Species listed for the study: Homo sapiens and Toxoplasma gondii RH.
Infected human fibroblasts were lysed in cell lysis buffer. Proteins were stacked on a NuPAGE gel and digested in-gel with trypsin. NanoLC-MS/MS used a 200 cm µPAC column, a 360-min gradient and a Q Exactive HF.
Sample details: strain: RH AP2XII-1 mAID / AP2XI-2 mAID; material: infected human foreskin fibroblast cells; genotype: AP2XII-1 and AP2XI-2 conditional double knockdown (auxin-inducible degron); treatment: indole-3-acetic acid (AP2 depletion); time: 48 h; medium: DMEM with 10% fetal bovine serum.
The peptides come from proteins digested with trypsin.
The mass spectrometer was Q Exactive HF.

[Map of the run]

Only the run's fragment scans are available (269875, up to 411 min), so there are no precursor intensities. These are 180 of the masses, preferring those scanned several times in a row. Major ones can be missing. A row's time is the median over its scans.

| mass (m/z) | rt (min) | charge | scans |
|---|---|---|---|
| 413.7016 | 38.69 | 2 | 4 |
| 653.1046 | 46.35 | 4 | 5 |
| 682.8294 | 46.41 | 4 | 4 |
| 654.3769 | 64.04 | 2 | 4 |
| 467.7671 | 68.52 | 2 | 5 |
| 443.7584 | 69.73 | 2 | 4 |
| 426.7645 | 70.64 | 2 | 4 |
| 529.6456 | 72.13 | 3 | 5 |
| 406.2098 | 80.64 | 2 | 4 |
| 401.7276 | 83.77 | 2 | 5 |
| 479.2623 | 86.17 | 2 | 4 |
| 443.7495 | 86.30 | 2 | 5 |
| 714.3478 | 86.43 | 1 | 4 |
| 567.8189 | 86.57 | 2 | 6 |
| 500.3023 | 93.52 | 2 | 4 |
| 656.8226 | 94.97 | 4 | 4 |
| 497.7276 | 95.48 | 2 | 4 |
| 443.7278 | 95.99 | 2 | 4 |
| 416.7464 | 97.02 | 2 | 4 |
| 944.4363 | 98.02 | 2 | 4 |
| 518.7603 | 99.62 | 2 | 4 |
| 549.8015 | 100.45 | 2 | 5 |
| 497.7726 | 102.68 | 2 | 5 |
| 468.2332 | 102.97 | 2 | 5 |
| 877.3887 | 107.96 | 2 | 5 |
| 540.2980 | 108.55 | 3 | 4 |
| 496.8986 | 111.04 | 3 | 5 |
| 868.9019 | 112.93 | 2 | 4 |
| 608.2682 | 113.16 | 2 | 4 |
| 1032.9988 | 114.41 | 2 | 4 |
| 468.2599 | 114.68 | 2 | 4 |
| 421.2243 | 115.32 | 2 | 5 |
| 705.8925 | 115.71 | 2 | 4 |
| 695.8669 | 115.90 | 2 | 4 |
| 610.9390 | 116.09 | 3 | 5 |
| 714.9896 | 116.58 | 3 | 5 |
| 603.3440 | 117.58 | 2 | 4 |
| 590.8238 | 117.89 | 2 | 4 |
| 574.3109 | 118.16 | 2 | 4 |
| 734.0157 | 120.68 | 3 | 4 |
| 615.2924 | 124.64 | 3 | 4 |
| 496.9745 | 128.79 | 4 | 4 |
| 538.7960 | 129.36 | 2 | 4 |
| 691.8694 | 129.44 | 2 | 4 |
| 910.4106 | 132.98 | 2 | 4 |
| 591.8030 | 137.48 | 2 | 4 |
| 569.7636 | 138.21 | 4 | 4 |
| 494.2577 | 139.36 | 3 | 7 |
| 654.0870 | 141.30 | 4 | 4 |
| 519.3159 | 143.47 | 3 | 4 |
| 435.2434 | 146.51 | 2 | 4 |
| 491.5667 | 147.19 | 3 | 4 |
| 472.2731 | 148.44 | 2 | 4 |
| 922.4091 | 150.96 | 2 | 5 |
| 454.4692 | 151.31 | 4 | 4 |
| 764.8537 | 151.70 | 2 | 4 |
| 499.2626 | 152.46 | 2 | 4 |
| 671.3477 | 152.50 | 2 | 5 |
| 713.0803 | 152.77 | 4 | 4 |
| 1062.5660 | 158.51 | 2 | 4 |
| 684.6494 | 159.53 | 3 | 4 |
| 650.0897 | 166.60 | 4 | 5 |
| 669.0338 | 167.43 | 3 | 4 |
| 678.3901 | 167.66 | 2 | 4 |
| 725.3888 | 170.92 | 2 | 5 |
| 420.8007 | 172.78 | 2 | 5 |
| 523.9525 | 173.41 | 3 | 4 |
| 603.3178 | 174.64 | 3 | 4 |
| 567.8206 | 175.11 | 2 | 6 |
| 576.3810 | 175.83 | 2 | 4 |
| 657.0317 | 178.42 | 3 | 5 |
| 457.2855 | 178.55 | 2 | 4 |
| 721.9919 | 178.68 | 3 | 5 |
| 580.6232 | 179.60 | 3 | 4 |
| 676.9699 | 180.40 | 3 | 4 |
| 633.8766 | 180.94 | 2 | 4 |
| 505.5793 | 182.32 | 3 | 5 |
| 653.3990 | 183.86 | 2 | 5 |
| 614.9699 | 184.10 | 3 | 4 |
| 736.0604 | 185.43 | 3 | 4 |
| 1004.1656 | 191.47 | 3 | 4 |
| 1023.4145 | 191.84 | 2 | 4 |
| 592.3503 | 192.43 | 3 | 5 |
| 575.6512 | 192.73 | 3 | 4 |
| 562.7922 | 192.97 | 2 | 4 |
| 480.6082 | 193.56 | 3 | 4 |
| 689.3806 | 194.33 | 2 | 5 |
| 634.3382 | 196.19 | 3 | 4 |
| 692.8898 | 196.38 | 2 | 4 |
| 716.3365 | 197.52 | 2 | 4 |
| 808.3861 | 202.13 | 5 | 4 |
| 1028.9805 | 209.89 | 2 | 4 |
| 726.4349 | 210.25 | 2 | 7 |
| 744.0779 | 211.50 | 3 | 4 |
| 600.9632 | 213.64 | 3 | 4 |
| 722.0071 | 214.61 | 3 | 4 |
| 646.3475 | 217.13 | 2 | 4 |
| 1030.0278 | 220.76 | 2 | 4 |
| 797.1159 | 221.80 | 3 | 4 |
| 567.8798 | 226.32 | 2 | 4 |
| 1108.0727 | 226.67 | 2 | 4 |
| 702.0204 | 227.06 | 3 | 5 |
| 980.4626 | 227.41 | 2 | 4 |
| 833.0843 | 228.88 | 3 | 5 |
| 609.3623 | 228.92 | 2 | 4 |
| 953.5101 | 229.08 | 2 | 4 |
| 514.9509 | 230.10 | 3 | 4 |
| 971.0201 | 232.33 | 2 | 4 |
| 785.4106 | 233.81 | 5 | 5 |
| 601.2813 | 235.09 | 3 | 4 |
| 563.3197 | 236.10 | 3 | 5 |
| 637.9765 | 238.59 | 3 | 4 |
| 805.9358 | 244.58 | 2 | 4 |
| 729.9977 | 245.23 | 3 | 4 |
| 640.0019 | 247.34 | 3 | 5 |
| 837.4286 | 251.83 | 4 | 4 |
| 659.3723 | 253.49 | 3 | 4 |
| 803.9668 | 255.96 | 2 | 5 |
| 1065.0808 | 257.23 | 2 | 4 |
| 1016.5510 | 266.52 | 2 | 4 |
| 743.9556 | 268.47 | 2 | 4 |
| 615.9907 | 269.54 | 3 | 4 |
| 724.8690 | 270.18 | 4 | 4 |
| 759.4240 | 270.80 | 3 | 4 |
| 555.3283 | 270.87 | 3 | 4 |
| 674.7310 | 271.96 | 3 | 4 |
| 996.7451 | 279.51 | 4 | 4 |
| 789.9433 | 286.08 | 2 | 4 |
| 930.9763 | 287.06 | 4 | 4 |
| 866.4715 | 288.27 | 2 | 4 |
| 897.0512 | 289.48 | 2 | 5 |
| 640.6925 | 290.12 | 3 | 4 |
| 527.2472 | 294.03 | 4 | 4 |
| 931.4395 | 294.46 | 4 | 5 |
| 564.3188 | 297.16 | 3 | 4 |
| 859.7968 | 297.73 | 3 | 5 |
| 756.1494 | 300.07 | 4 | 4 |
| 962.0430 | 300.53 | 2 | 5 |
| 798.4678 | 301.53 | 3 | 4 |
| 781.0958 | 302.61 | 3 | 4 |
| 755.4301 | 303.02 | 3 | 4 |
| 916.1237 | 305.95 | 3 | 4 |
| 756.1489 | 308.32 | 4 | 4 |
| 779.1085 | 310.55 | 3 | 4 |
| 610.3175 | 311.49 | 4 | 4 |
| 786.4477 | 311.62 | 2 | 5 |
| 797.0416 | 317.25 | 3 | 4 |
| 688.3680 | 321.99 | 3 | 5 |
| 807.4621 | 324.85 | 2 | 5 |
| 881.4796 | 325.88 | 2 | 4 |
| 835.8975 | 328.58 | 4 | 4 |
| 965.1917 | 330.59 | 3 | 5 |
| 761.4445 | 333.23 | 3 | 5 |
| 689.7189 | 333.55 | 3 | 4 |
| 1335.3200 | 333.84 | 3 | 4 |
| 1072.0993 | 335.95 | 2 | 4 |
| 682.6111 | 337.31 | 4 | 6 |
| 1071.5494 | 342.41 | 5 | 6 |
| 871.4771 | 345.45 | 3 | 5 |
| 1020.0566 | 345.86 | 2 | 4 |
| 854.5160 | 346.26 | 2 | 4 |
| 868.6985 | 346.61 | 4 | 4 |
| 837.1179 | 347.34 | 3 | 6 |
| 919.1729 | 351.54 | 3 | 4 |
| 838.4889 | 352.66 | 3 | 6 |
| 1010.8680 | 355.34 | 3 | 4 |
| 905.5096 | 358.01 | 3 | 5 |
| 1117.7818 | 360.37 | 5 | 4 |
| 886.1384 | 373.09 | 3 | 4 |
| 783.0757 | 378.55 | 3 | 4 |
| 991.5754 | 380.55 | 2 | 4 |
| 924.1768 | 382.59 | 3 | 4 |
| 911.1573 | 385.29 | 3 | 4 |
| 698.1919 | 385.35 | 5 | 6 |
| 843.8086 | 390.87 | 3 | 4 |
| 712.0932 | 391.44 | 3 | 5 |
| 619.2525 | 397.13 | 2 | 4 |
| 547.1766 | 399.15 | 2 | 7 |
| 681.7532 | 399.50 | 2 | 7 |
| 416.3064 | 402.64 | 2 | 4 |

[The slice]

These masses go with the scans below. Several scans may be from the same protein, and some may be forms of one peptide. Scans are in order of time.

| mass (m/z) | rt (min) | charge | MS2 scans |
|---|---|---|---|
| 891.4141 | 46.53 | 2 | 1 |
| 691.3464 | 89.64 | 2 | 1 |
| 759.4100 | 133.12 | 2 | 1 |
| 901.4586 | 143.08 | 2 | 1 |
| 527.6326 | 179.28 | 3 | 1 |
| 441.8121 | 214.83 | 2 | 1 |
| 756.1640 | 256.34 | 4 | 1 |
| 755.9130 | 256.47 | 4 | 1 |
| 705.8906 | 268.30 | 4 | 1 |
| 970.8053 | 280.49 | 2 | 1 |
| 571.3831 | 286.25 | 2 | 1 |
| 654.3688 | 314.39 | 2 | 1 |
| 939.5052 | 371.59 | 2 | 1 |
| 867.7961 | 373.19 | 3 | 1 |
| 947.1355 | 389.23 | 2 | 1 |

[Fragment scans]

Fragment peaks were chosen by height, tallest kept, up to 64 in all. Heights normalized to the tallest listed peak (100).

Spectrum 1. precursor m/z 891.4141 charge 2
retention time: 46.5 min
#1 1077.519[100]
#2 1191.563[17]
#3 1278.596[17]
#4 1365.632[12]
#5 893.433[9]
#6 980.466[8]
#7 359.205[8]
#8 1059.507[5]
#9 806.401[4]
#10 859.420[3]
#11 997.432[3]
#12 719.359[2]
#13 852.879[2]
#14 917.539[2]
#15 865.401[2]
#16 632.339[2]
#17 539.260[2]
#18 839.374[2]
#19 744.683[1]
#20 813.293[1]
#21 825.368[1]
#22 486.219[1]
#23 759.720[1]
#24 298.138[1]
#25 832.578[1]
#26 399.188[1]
Candidates, best first: {"DLSTSSNPSSSSSSVPSR": "99%"}
Fragment annotation:
m/z 298.14: b3-18
m/z 359.21: y3
m/z 399.19: b4-18
m/z 486.22: b5-18
m/z 539.26: y11^2+
m/z 632.34: y6
m/z 806.40: y8
m/z 893.43: y9
m/z 980.47: y10
m/z 1059.51: y11-18
m/z 1077.52: y11
m/z 1191.56: y12
m/z 1278.60: y13
m/z 1365.63: y14

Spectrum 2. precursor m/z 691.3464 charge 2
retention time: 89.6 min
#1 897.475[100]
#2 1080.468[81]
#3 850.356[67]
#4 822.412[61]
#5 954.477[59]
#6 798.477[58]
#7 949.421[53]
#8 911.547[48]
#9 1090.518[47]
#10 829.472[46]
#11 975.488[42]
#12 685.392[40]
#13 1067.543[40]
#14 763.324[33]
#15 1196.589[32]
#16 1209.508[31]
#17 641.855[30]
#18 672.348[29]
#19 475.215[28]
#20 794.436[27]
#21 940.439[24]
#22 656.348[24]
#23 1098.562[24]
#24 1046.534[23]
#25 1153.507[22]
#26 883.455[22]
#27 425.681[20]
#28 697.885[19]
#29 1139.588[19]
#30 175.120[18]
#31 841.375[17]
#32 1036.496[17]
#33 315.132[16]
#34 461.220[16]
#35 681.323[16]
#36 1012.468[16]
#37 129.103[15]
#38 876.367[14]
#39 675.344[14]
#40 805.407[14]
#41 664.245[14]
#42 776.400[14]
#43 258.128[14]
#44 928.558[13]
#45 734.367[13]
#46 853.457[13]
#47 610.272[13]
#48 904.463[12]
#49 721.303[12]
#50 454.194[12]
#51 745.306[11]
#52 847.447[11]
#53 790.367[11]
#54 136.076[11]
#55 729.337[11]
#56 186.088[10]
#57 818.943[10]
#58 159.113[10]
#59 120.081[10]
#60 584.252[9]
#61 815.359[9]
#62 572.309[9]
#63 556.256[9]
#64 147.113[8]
Candidates, best first: {"NAELC[+57.0215]STGAFALK": "90%"}
Fragment annotation:
m/z 120.08: imm F
m/z 129.10: y1-18
m/z 147.11: y1
m/z 186.09: b2
m/z 315.13: b3
m/z 794.44: y8
m/z 954.48: y9
m/z 1067.54: y10
m/z 1196.59: y11

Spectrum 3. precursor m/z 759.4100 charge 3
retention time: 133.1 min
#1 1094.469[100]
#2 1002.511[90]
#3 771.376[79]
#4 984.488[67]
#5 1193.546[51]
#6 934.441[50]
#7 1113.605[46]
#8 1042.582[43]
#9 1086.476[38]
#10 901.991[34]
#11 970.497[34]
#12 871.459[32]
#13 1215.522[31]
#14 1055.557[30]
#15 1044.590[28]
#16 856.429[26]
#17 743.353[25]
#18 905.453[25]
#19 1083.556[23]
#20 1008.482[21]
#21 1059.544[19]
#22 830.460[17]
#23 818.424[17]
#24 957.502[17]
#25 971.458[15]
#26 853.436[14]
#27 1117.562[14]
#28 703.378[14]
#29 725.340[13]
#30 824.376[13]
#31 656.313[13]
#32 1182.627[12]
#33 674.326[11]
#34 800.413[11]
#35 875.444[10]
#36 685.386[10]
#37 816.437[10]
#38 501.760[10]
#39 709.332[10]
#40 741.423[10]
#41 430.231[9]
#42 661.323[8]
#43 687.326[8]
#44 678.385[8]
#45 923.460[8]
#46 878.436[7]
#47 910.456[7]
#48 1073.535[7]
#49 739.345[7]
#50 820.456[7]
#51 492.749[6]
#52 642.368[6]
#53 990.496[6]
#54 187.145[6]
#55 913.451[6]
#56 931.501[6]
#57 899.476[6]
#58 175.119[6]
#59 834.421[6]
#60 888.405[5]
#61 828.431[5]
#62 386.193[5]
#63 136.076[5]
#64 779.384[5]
Candidates, best first: {"TLTGKTITLDVEPSDTIENVK as its M+2 isotope": "45%"}
Fragment annotation:
m/z 187.15: a2
m/z 492.75: y9-18^2+
m/z 501.76: y9^2+
m/z 685.39: b13^2+
m/z 771.38: y14-18^2+
m/z 800.41: y7-18
m/z 818.42: y7
m/z 828.43: b16-17^2+
m/z 905.45: y8
m/z 984.49: y9-18
m/z 1002.51: y9
m/z 1044.59: b10
m/z 1055.56: b20-18^2+

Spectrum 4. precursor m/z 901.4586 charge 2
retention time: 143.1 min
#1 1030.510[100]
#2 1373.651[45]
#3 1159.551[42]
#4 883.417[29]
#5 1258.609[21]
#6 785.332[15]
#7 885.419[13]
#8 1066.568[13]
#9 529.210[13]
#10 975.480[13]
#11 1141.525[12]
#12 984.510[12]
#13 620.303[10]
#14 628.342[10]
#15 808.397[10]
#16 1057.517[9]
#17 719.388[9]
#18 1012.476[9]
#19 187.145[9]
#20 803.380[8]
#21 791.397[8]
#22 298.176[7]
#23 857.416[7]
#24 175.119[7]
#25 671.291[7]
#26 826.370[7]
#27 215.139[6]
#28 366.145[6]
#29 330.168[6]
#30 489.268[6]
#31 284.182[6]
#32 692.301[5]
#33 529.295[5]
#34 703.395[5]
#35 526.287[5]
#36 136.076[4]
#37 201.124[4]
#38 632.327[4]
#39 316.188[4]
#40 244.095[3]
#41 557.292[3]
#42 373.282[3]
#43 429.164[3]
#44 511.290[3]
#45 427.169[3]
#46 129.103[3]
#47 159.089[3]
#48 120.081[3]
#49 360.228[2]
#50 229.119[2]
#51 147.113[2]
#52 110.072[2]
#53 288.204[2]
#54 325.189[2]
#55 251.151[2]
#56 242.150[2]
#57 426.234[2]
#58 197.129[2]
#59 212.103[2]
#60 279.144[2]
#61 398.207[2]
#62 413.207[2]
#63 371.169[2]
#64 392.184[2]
Candidates, best first: {"TITLDVEPS[+27.9949]DTIENVK": "85%"}
Fragment annotation:
m/z 129.10: y1-18
m/z 147.11: y1
m/z 187.15: a2
m/z 197.13: b2-18
m/z 201.12: int(LD-28)
m/z 215.14: b2
m/z 229.12: int(LD)
m/z 244.10: int(EN)
m/z 298.18: b3-18
m/z 316.19: b3
m/z 330.17: int(TLD)
m/z 360.23: y3
m/z 429.16: int(PS[+27.9949]DT)
m/z 489.27: y4
m/z 526.29: b5-18
m/z 671.29: int(PS[+27.9949]DTIE)
m/z 703.40: y6
m/z 1030.51: y9
m/z 1159.55: y10
m/z 1258.61: y11
m/z 1373.65: y12

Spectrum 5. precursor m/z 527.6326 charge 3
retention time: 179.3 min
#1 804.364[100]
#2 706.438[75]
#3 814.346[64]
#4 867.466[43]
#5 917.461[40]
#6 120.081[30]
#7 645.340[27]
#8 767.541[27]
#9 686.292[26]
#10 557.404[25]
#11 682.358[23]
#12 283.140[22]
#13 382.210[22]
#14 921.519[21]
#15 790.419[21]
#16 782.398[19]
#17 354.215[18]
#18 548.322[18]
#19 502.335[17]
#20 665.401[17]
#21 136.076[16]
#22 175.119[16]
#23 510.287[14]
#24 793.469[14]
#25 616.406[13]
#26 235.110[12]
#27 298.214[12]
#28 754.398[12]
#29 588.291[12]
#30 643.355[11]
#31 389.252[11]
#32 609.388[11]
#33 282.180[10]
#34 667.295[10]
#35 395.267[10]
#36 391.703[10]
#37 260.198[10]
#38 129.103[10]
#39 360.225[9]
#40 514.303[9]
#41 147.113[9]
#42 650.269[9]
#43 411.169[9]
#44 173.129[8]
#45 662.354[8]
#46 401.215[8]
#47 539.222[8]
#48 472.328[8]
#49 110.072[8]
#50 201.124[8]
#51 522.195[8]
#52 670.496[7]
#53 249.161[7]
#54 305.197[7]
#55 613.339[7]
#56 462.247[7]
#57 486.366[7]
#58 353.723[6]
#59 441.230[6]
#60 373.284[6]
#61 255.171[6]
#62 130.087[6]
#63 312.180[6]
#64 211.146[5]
Candidates, best first: {"FQSHADQPLALLLK": "99%"}
Fragment annotation:
m/z 110.07: imm H
m/z 120.08: imm F
m/z 129.10: y1-18
m/z 130.09: y1-17
m/z 147.11: y1
m/z 260.20: y2
m/z 282.18: int(PLA)
m/z 298.21: int(LAL)
m/z 373.28: y3
m/z 395.27: int(PLAL)
m/z 486.37: y4
m/z 557.40: y5
m/z 686.29: b6
m/z 767.54: y7
m/z 814.35: b7

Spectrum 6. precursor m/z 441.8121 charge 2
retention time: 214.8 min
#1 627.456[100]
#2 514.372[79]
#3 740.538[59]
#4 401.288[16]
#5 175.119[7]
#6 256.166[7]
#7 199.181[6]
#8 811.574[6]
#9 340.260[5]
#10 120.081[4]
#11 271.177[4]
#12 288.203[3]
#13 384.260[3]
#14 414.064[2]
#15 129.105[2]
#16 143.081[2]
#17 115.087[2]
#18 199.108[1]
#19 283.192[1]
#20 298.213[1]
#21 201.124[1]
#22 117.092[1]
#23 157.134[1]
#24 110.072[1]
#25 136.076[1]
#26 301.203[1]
Candidates, best first: {"AALLLLLR": "99%"}
Fragment annotation:
m/z 115.09: a2
m/z 143.08: b2
m/z 175.12: y1
m/z 256.17: b3
m/z 271.18: y2-17
m/z 288.20: y2
m/z 298.21: int(ALL)
m/z 340.26: int(LLL)
m/z 384.26: y3-17
m/z 401.29: y3
m/z 514.37: y4
m/z 627.46: y5
m/z 740.54: y6
m/z 811.57: y7

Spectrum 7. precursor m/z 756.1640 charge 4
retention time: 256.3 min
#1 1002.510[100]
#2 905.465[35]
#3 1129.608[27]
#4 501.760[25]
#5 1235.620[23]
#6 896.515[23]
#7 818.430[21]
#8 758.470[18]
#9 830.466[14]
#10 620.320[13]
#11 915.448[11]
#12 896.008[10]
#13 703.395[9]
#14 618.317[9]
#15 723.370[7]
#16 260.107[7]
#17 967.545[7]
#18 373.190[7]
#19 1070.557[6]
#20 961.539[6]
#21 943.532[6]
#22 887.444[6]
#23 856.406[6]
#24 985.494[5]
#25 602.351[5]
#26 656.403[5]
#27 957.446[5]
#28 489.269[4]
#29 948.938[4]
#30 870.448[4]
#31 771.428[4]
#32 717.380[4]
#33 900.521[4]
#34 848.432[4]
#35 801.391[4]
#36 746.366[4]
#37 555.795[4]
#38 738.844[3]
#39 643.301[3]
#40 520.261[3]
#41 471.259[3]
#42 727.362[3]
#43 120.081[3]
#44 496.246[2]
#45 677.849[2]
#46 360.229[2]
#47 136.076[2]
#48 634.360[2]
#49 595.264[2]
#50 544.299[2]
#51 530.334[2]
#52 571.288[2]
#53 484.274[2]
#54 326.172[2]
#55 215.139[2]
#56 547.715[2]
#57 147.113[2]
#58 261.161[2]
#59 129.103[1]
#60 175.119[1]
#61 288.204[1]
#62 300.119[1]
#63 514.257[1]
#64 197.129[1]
Candidates, best first: {"MQIFVKTLTGKTITLDVEPSDTIENVK as its M+1 isotope": "99%"}
Fragment annotation:
m/z 120.08: imm F
m/z 129.10: y1-18
m/z 147.11: y1
m/z 197.13: int(TL-18)
m/z 215.14: int(TL)
m/z 260.11: b2
m/z 261.16: int(IF)
m/z 300.12: int(PSD)
m/z 326.17: int(VEP)
m/z 360.23: y3
m/z 373.19: b3
m/z 471.26: y4-18
m/z 489.27: y4
m/z 501.76: y9^2+
m/z 520.26: b4
m/z 602.35: y5
m/z 703.40: y6
m/z 801.39: y7-17
m/z 818.43: y7
m/z 830.47: b7-18
m/z 896.01: b16^2+
m/z 896.52: b16^2+ 13C
m/z 905.47: y8
m/z 943.53: b8-18
m/z 985.49: y9-17
m/z 1002.51: y9

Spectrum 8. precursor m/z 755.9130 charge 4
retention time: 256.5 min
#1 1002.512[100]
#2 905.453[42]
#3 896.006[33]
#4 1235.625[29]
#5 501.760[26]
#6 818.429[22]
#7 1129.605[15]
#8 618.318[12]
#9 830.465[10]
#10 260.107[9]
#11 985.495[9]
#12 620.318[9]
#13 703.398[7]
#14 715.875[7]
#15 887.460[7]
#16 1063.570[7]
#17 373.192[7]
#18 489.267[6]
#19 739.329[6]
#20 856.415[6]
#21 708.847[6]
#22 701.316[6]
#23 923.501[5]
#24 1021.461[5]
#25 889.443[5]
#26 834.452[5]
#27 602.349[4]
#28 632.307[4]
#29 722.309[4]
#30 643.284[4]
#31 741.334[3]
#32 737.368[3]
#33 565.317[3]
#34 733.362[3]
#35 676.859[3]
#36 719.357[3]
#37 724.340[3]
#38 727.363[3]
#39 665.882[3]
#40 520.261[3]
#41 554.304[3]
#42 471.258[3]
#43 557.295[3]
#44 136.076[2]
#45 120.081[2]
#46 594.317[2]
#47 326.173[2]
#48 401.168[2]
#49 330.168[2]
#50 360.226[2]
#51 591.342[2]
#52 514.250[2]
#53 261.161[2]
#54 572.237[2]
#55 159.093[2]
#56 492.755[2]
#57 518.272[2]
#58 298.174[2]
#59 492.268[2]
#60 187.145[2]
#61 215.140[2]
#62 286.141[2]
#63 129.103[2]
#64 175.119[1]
Relative to scan 4, this peptide measures about 1218.72 Da heavier. Shared peaks include that scan's y3, y4 and y6.
Candidates, best first: {"MQIFVKTLTGKTITLDVEPSDTIENVK": "90%"}
Fragment annotation:
m/z 120.08: imm F
m/z 129.10: y1-18
m/z 187.15: int(TL-28)
m/z 215.14: int(TL)
m/z 260.11: b2
m/z 261.16: int(IF)
m/z 326.17: int(VEP)
m/z 330.17: int(TLD)
m/z 360.23: y3
m/z 373.19: b3
m/z 401.17: int(PSDT)
m/z 471.26: y4-18
m/z 489.27: y4
m/z 492.27: a4
m/z 492.76: y9-18^2+
m/z 501.76: y9^2+
m/z 514.25: int(PSDTI)
m/z 520.26: b4
m/z 602.35: y5
m/z 665.88: b12-18^2+
m/z 703.40: y6
m/z 818.43: y7
m/z 830.47: b7-18
m/z 834.45: y23^3+
m/z 887.46: y16^2+
m/z 896.01: b16^2+
m/z 905.45: y8
m/z 985.50: y9-17
m/z 1002.51: y9

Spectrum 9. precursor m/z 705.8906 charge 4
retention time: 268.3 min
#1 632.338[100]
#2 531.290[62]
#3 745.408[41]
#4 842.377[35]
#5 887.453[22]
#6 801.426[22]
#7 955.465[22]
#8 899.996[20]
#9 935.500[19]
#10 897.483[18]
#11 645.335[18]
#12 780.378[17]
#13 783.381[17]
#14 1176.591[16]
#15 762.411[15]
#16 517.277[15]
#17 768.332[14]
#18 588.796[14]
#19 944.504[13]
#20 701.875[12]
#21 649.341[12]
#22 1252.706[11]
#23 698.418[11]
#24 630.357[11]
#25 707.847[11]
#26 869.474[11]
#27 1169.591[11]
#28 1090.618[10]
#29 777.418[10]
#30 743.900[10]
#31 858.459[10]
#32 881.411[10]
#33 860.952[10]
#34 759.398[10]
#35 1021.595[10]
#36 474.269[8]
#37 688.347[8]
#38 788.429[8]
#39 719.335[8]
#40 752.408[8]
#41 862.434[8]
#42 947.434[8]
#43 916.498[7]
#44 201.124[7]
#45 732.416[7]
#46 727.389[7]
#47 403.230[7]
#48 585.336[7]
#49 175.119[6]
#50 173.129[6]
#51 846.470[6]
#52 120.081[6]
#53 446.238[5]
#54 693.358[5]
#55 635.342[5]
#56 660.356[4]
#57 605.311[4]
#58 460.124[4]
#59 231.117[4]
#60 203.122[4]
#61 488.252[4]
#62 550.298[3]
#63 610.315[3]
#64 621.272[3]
Candidates, best first: {"SLLPTTHLVQFHDLLTASTLTGAVER": "90%"}
Fragment annotation:
m/z 120.08: imm F
m/z 173.13: a2
m/z 175.12: y1
m/z 201.12: b2
m/z 403.23: y3
m/z 474.27: y4
m/z 531.29: y5
m/z 550.30: int(PTTHL)
m/z 632.34: y6
m/z 846.47: y8
m/z 900.00: b16-18^2+
m/z 1090.62: b10

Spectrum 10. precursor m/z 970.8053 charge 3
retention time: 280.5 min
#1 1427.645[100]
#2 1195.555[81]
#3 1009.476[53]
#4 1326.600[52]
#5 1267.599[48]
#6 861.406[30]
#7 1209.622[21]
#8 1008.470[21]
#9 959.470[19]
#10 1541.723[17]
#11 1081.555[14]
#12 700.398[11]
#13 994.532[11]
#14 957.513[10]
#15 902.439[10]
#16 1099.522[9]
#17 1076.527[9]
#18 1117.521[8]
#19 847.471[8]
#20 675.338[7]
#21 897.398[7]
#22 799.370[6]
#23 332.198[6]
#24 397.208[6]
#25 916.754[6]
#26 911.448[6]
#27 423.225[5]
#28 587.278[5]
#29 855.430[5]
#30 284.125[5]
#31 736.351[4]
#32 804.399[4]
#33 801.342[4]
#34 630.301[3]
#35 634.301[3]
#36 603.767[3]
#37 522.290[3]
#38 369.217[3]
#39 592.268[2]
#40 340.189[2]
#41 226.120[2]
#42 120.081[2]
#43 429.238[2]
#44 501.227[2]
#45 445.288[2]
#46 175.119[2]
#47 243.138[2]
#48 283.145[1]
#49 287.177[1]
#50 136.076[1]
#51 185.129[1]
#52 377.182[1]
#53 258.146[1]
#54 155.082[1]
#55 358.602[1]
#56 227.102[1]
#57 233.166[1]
Candidates, best first: {"LRSDDPFAGPASAASEEGASFFPLLSDR": "90%"}
Fragment annotation:
m/z 120.08: imm F
m/z 175.12: y1
m/z 226.12: int(AGP)
m/z 377.18: y3
m/z 587.28: b5
m/z 634.30: b13-18^2+
m/z 700.40: y6
m/z 804.40: y15-18^2+
m/z 847.47: y7
m/z 902.44: b8
m/z 959.47: b9
m/z 994.53: y8
m/z 1081.56: y9
m/z 1209.62: y11
m/z 1267.60: b25^2+

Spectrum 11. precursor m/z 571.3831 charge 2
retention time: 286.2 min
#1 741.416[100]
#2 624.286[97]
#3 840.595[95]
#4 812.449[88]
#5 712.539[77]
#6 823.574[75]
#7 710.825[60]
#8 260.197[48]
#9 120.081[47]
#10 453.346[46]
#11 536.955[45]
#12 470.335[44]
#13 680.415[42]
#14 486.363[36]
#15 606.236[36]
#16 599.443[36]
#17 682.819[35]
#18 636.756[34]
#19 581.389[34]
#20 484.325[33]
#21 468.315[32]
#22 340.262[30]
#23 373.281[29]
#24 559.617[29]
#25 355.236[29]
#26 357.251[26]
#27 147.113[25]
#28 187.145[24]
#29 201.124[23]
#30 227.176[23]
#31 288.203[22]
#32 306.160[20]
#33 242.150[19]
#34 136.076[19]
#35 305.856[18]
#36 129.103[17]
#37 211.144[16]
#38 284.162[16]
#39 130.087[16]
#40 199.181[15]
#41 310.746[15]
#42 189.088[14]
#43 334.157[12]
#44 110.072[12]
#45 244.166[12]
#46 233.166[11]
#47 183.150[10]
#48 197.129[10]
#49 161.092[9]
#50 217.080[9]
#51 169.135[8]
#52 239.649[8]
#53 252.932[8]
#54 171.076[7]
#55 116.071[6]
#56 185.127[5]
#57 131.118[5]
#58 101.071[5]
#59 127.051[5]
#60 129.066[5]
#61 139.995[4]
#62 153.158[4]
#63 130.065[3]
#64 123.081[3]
Candidates, best first: {"STLQLLLLLK": "99%"}
Fragment annotation:
m/z 101.07: imm Q
m/z 129.10: y1-18
m/z 130.09: y1-17
m/z 147.11: y1
m/z 161.09: a2
m/z 171.08: b2-18
m/z 189.09: b2
m/z 260.20: y2
m/z 284.16: b3-18
m/z 340.26: int(LLL)
m/z 355.24: int(LQL)
m/z 373.28: y3
m/z 453.35: int(LLLL)
m/z 468.32: int(LQLL)
m/z 486.36: y4
m/z 599.44: y5
m/z 712.54: y6
m/z 823.57: y7-17
m/z 840.60: y7

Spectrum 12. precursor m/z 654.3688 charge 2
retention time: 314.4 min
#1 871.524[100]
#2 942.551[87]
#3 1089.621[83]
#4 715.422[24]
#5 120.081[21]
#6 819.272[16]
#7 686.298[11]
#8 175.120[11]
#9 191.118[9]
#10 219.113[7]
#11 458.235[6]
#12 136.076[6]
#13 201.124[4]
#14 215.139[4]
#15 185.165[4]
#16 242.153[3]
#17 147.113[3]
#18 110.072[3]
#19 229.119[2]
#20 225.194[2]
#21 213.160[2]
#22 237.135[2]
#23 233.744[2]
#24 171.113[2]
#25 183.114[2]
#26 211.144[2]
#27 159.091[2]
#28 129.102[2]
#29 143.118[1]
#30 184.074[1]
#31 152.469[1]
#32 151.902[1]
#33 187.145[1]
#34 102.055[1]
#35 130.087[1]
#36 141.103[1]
Candidates, best first: {"AFFAGVWQLLR": "90%"}
Fragment annotation:
m/z 120.08: imm F
m/z 159.09: imm W
m/z 175.12: y1
m/z 191.12: a2
m/z 219.11: b2
m/z 242.15: int(QL)
m/z 715.42: y5
m/z 871.52: y7
m/z 942.55: y8
m/z 1089.62: y9

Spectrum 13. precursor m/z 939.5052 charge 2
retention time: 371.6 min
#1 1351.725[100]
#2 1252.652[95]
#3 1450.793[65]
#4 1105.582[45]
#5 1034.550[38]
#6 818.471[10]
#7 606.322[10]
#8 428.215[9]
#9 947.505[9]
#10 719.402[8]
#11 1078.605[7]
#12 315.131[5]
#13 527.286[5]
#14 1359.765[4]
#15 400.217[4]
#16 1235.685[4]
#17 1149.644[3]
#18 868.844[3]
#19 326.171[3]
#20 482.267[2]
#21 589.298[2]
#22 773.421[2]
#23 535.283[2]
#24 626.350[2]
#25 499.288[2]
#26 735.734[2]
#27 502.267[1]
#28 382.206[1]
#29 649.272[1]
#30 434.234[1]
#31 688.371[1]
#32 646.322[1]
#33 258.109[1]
Candidates, best first: {"DAAGLVVFASEVLATTASR": "99%"}
Fragment annotation:
m/z 258.11: b3
m/z 315.13: b4
m/z 400.22: a5
m/z 428.22: b5
m/z 434.23: y4
m/z 499.29: a6
m/z 527.29: b6
m/z 535.28: y5
m/z 589.30: y6-17
m/z 606.32: y6
m/z 626.35: b7
m/z 719.40: y7
m/z 773.42: b8
m/z 818.47: y8
m/z 947.51: y9
m/z 1034.55: y10
m/z 1105.58: y11
m/z 1252.65: y12
m/z 1351.73: y13
m/z 1450.79: y14

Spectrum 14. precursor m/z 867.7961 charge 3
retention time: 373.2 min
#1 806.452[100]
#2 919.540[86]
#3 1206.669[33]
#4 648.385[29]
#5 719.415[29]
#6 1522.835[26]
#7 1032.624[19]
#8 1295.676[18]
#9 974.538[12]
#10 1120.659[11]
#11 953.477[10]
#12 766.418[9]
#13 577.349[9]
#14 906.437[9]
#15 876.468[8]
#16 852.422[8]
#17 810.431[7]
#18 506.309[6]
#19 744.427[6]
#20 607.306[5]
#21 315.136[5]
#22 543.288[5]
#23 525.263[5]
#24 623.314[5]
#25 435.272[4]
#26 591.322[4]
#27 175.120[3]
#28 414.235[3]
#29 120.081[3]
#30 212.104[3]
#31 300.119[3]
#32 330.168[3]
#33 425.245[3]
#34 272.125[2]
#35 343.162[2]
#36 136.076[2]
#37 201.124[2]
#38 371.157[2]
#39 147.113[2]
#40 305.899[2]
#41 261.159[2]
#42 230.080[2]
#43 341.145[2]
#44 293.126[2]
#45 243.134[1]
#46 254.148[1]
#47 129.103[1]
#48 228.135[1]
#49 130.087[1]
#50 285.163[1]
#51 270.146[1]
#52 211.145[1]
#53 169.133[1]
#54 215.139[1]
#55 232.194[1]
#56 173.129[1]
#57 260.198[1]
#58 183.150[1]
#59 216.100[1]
Candidates, best first: {"GPSSLTPSTHLSSAASSILSAAAALFR as its M+1 isotope": "90%"}
Fragment annotation:
m/z 120.08: imm F
m/z 173.13: int(SL-28)
m/z 175.12: y1
m/z 201.12: int(SL)
m/z 215.14: int(LT)
m/z 261.16: int(LF)
m/z 272.13: int(PSS)
m/z 435.27: y3
m/z 506.31: y4
m/z 525.26: b6-18
m/z 543.29: b6
m/z 577.35: y5
m/z 623.31: int(PSTHLS)
m/z 648.39: y6
m/z 719.42: y7
m/z 806.45: y8
m/z 919.54: y9
m/z 1032.62: y10
m/z 1206.67: y12
m/z 1522.84: y16

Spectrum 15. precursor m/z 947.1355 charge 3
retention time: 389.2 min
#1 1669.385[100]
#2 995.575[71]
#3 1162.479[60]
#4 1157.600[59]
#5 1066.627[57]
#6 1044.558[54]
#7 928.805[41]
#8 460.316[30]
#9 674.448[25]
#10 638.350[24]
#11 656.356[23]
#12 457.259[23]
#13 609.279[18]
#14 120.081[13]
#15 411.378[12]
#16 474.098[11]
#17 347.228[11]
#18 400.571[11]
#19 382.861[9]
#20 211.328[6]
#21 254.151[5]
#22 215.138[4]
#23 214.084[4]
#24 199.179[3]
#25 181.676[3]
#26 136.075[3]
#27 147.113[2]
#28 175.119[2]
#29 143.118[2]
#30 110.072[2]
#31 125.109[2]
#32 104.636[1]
Candidates, best first: {"VDLTQVM[+15.9949]DDEVFM[+15.9949]AFASYATIILSK": "90%"}
Fragment annotation:
m/z 120.08: imm F
m/z 136.08: imm Y
m/z 147.11: y1
m/z 215.14: int(LT)
m/z 347.23: y3
m/z 460.32: y4
m/z 638.35: b6-18
m/z 656.36: b6
m/z 674.45: y6
m/z 995.58: y9
m/z 1066.63: y10
m/z 1162.48: b10

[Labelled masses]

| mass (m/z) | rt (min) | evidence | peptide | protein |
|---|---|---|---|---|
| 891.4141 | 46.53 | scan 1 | DLSTSSNPSSSSSSVPSR | Uncharacterized protein (V4ZBB4) |
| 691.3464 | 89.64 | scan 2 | NAELC[+57.0215]STGAFALK | Uncharacterized protein (V4ZBB4) |
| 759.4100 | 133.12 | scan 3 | TLTGKTITLDVEPSDTIENVK as its M+2 isotope (only a guess) | Polyubiquitin, putative (A0A0F7V9X6), if the peptide is right |
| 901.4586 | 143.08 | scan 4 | TITLDVEPS[+27.9949]DTIENVK | Polyubiquitin, putative (A0A0F7V9X6) |
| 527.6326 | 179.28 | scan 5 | FQSHADQPLALLLK | Uncharacterized protein (V4ZBB4) |
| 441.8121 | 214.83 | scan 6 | AALLLLLR | Uncharacterized protein (V4ZBB4) |
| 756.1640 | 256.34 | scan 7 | MQIFVKTLTGKTITLDVEPSDTIENVK as its M+1 isotope | Polyubiquitin, putative (A0A0F7V9X6) |
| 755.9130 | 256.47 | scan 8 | MQIFVKTLTGKTITLDVEPSDTIENVK | Polyubiquitin, putative (A0A0F7V9X6) |
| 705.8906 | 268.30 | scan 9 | SLLPTTHLVQFHDLLTASTLTGAVER | Uncharacterized protein (V4ZBB4) |
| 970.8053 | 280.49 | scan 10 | LRSDDPFAGPASAASEEGASFFPLLSDR | Uncharacterized protein (V4ZBB4) |
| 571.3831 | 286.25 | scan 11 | STLQLLLLLK | Uncharacterized protein (V4ZBB4) |
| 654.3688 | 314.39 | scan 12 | AFFAGVWQLLR | Uncharacterized protein (V4ZBB4) |
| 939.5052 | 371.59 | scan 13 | DAAGLVVFASEVLATTASR | Uncharacterized protein (V4ZBB4) |
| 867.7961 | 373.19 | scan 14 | GPSSLTPSTHLSSAASSILSAAAALFR as its M+1 isotope | Uncharacterized protein (V4ZBB4) |
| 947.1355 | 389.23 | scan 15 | VDLTQVM[+15.9949]DDEVFM[+15.9949]AFASYATIILSK | MGST1 |

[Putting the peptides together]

- Scans 1, 2, 5, 6, 9, 10, 11, 12, 13 and 14: 10 peptides of Uncharacterized protein (BN1205_036570, V4ZBB4, Toxoplasma gondii). These scans cover residues 42-59, 186-195, 413-423, 531-543, 1315-1328, 1627-1652, 1667-1693, 1721-1748, 1903-1910 and 1965-1983 of its 2001 residues.
- Scans 4, 7 and 8: 2 peptides of Polyubiquitin, putative (BN1205_070040, A0A0F7V9X6, Toxoplasma gondii). These scans cover residues 1-27 of its 307 residues. Scan 3 may belong here too.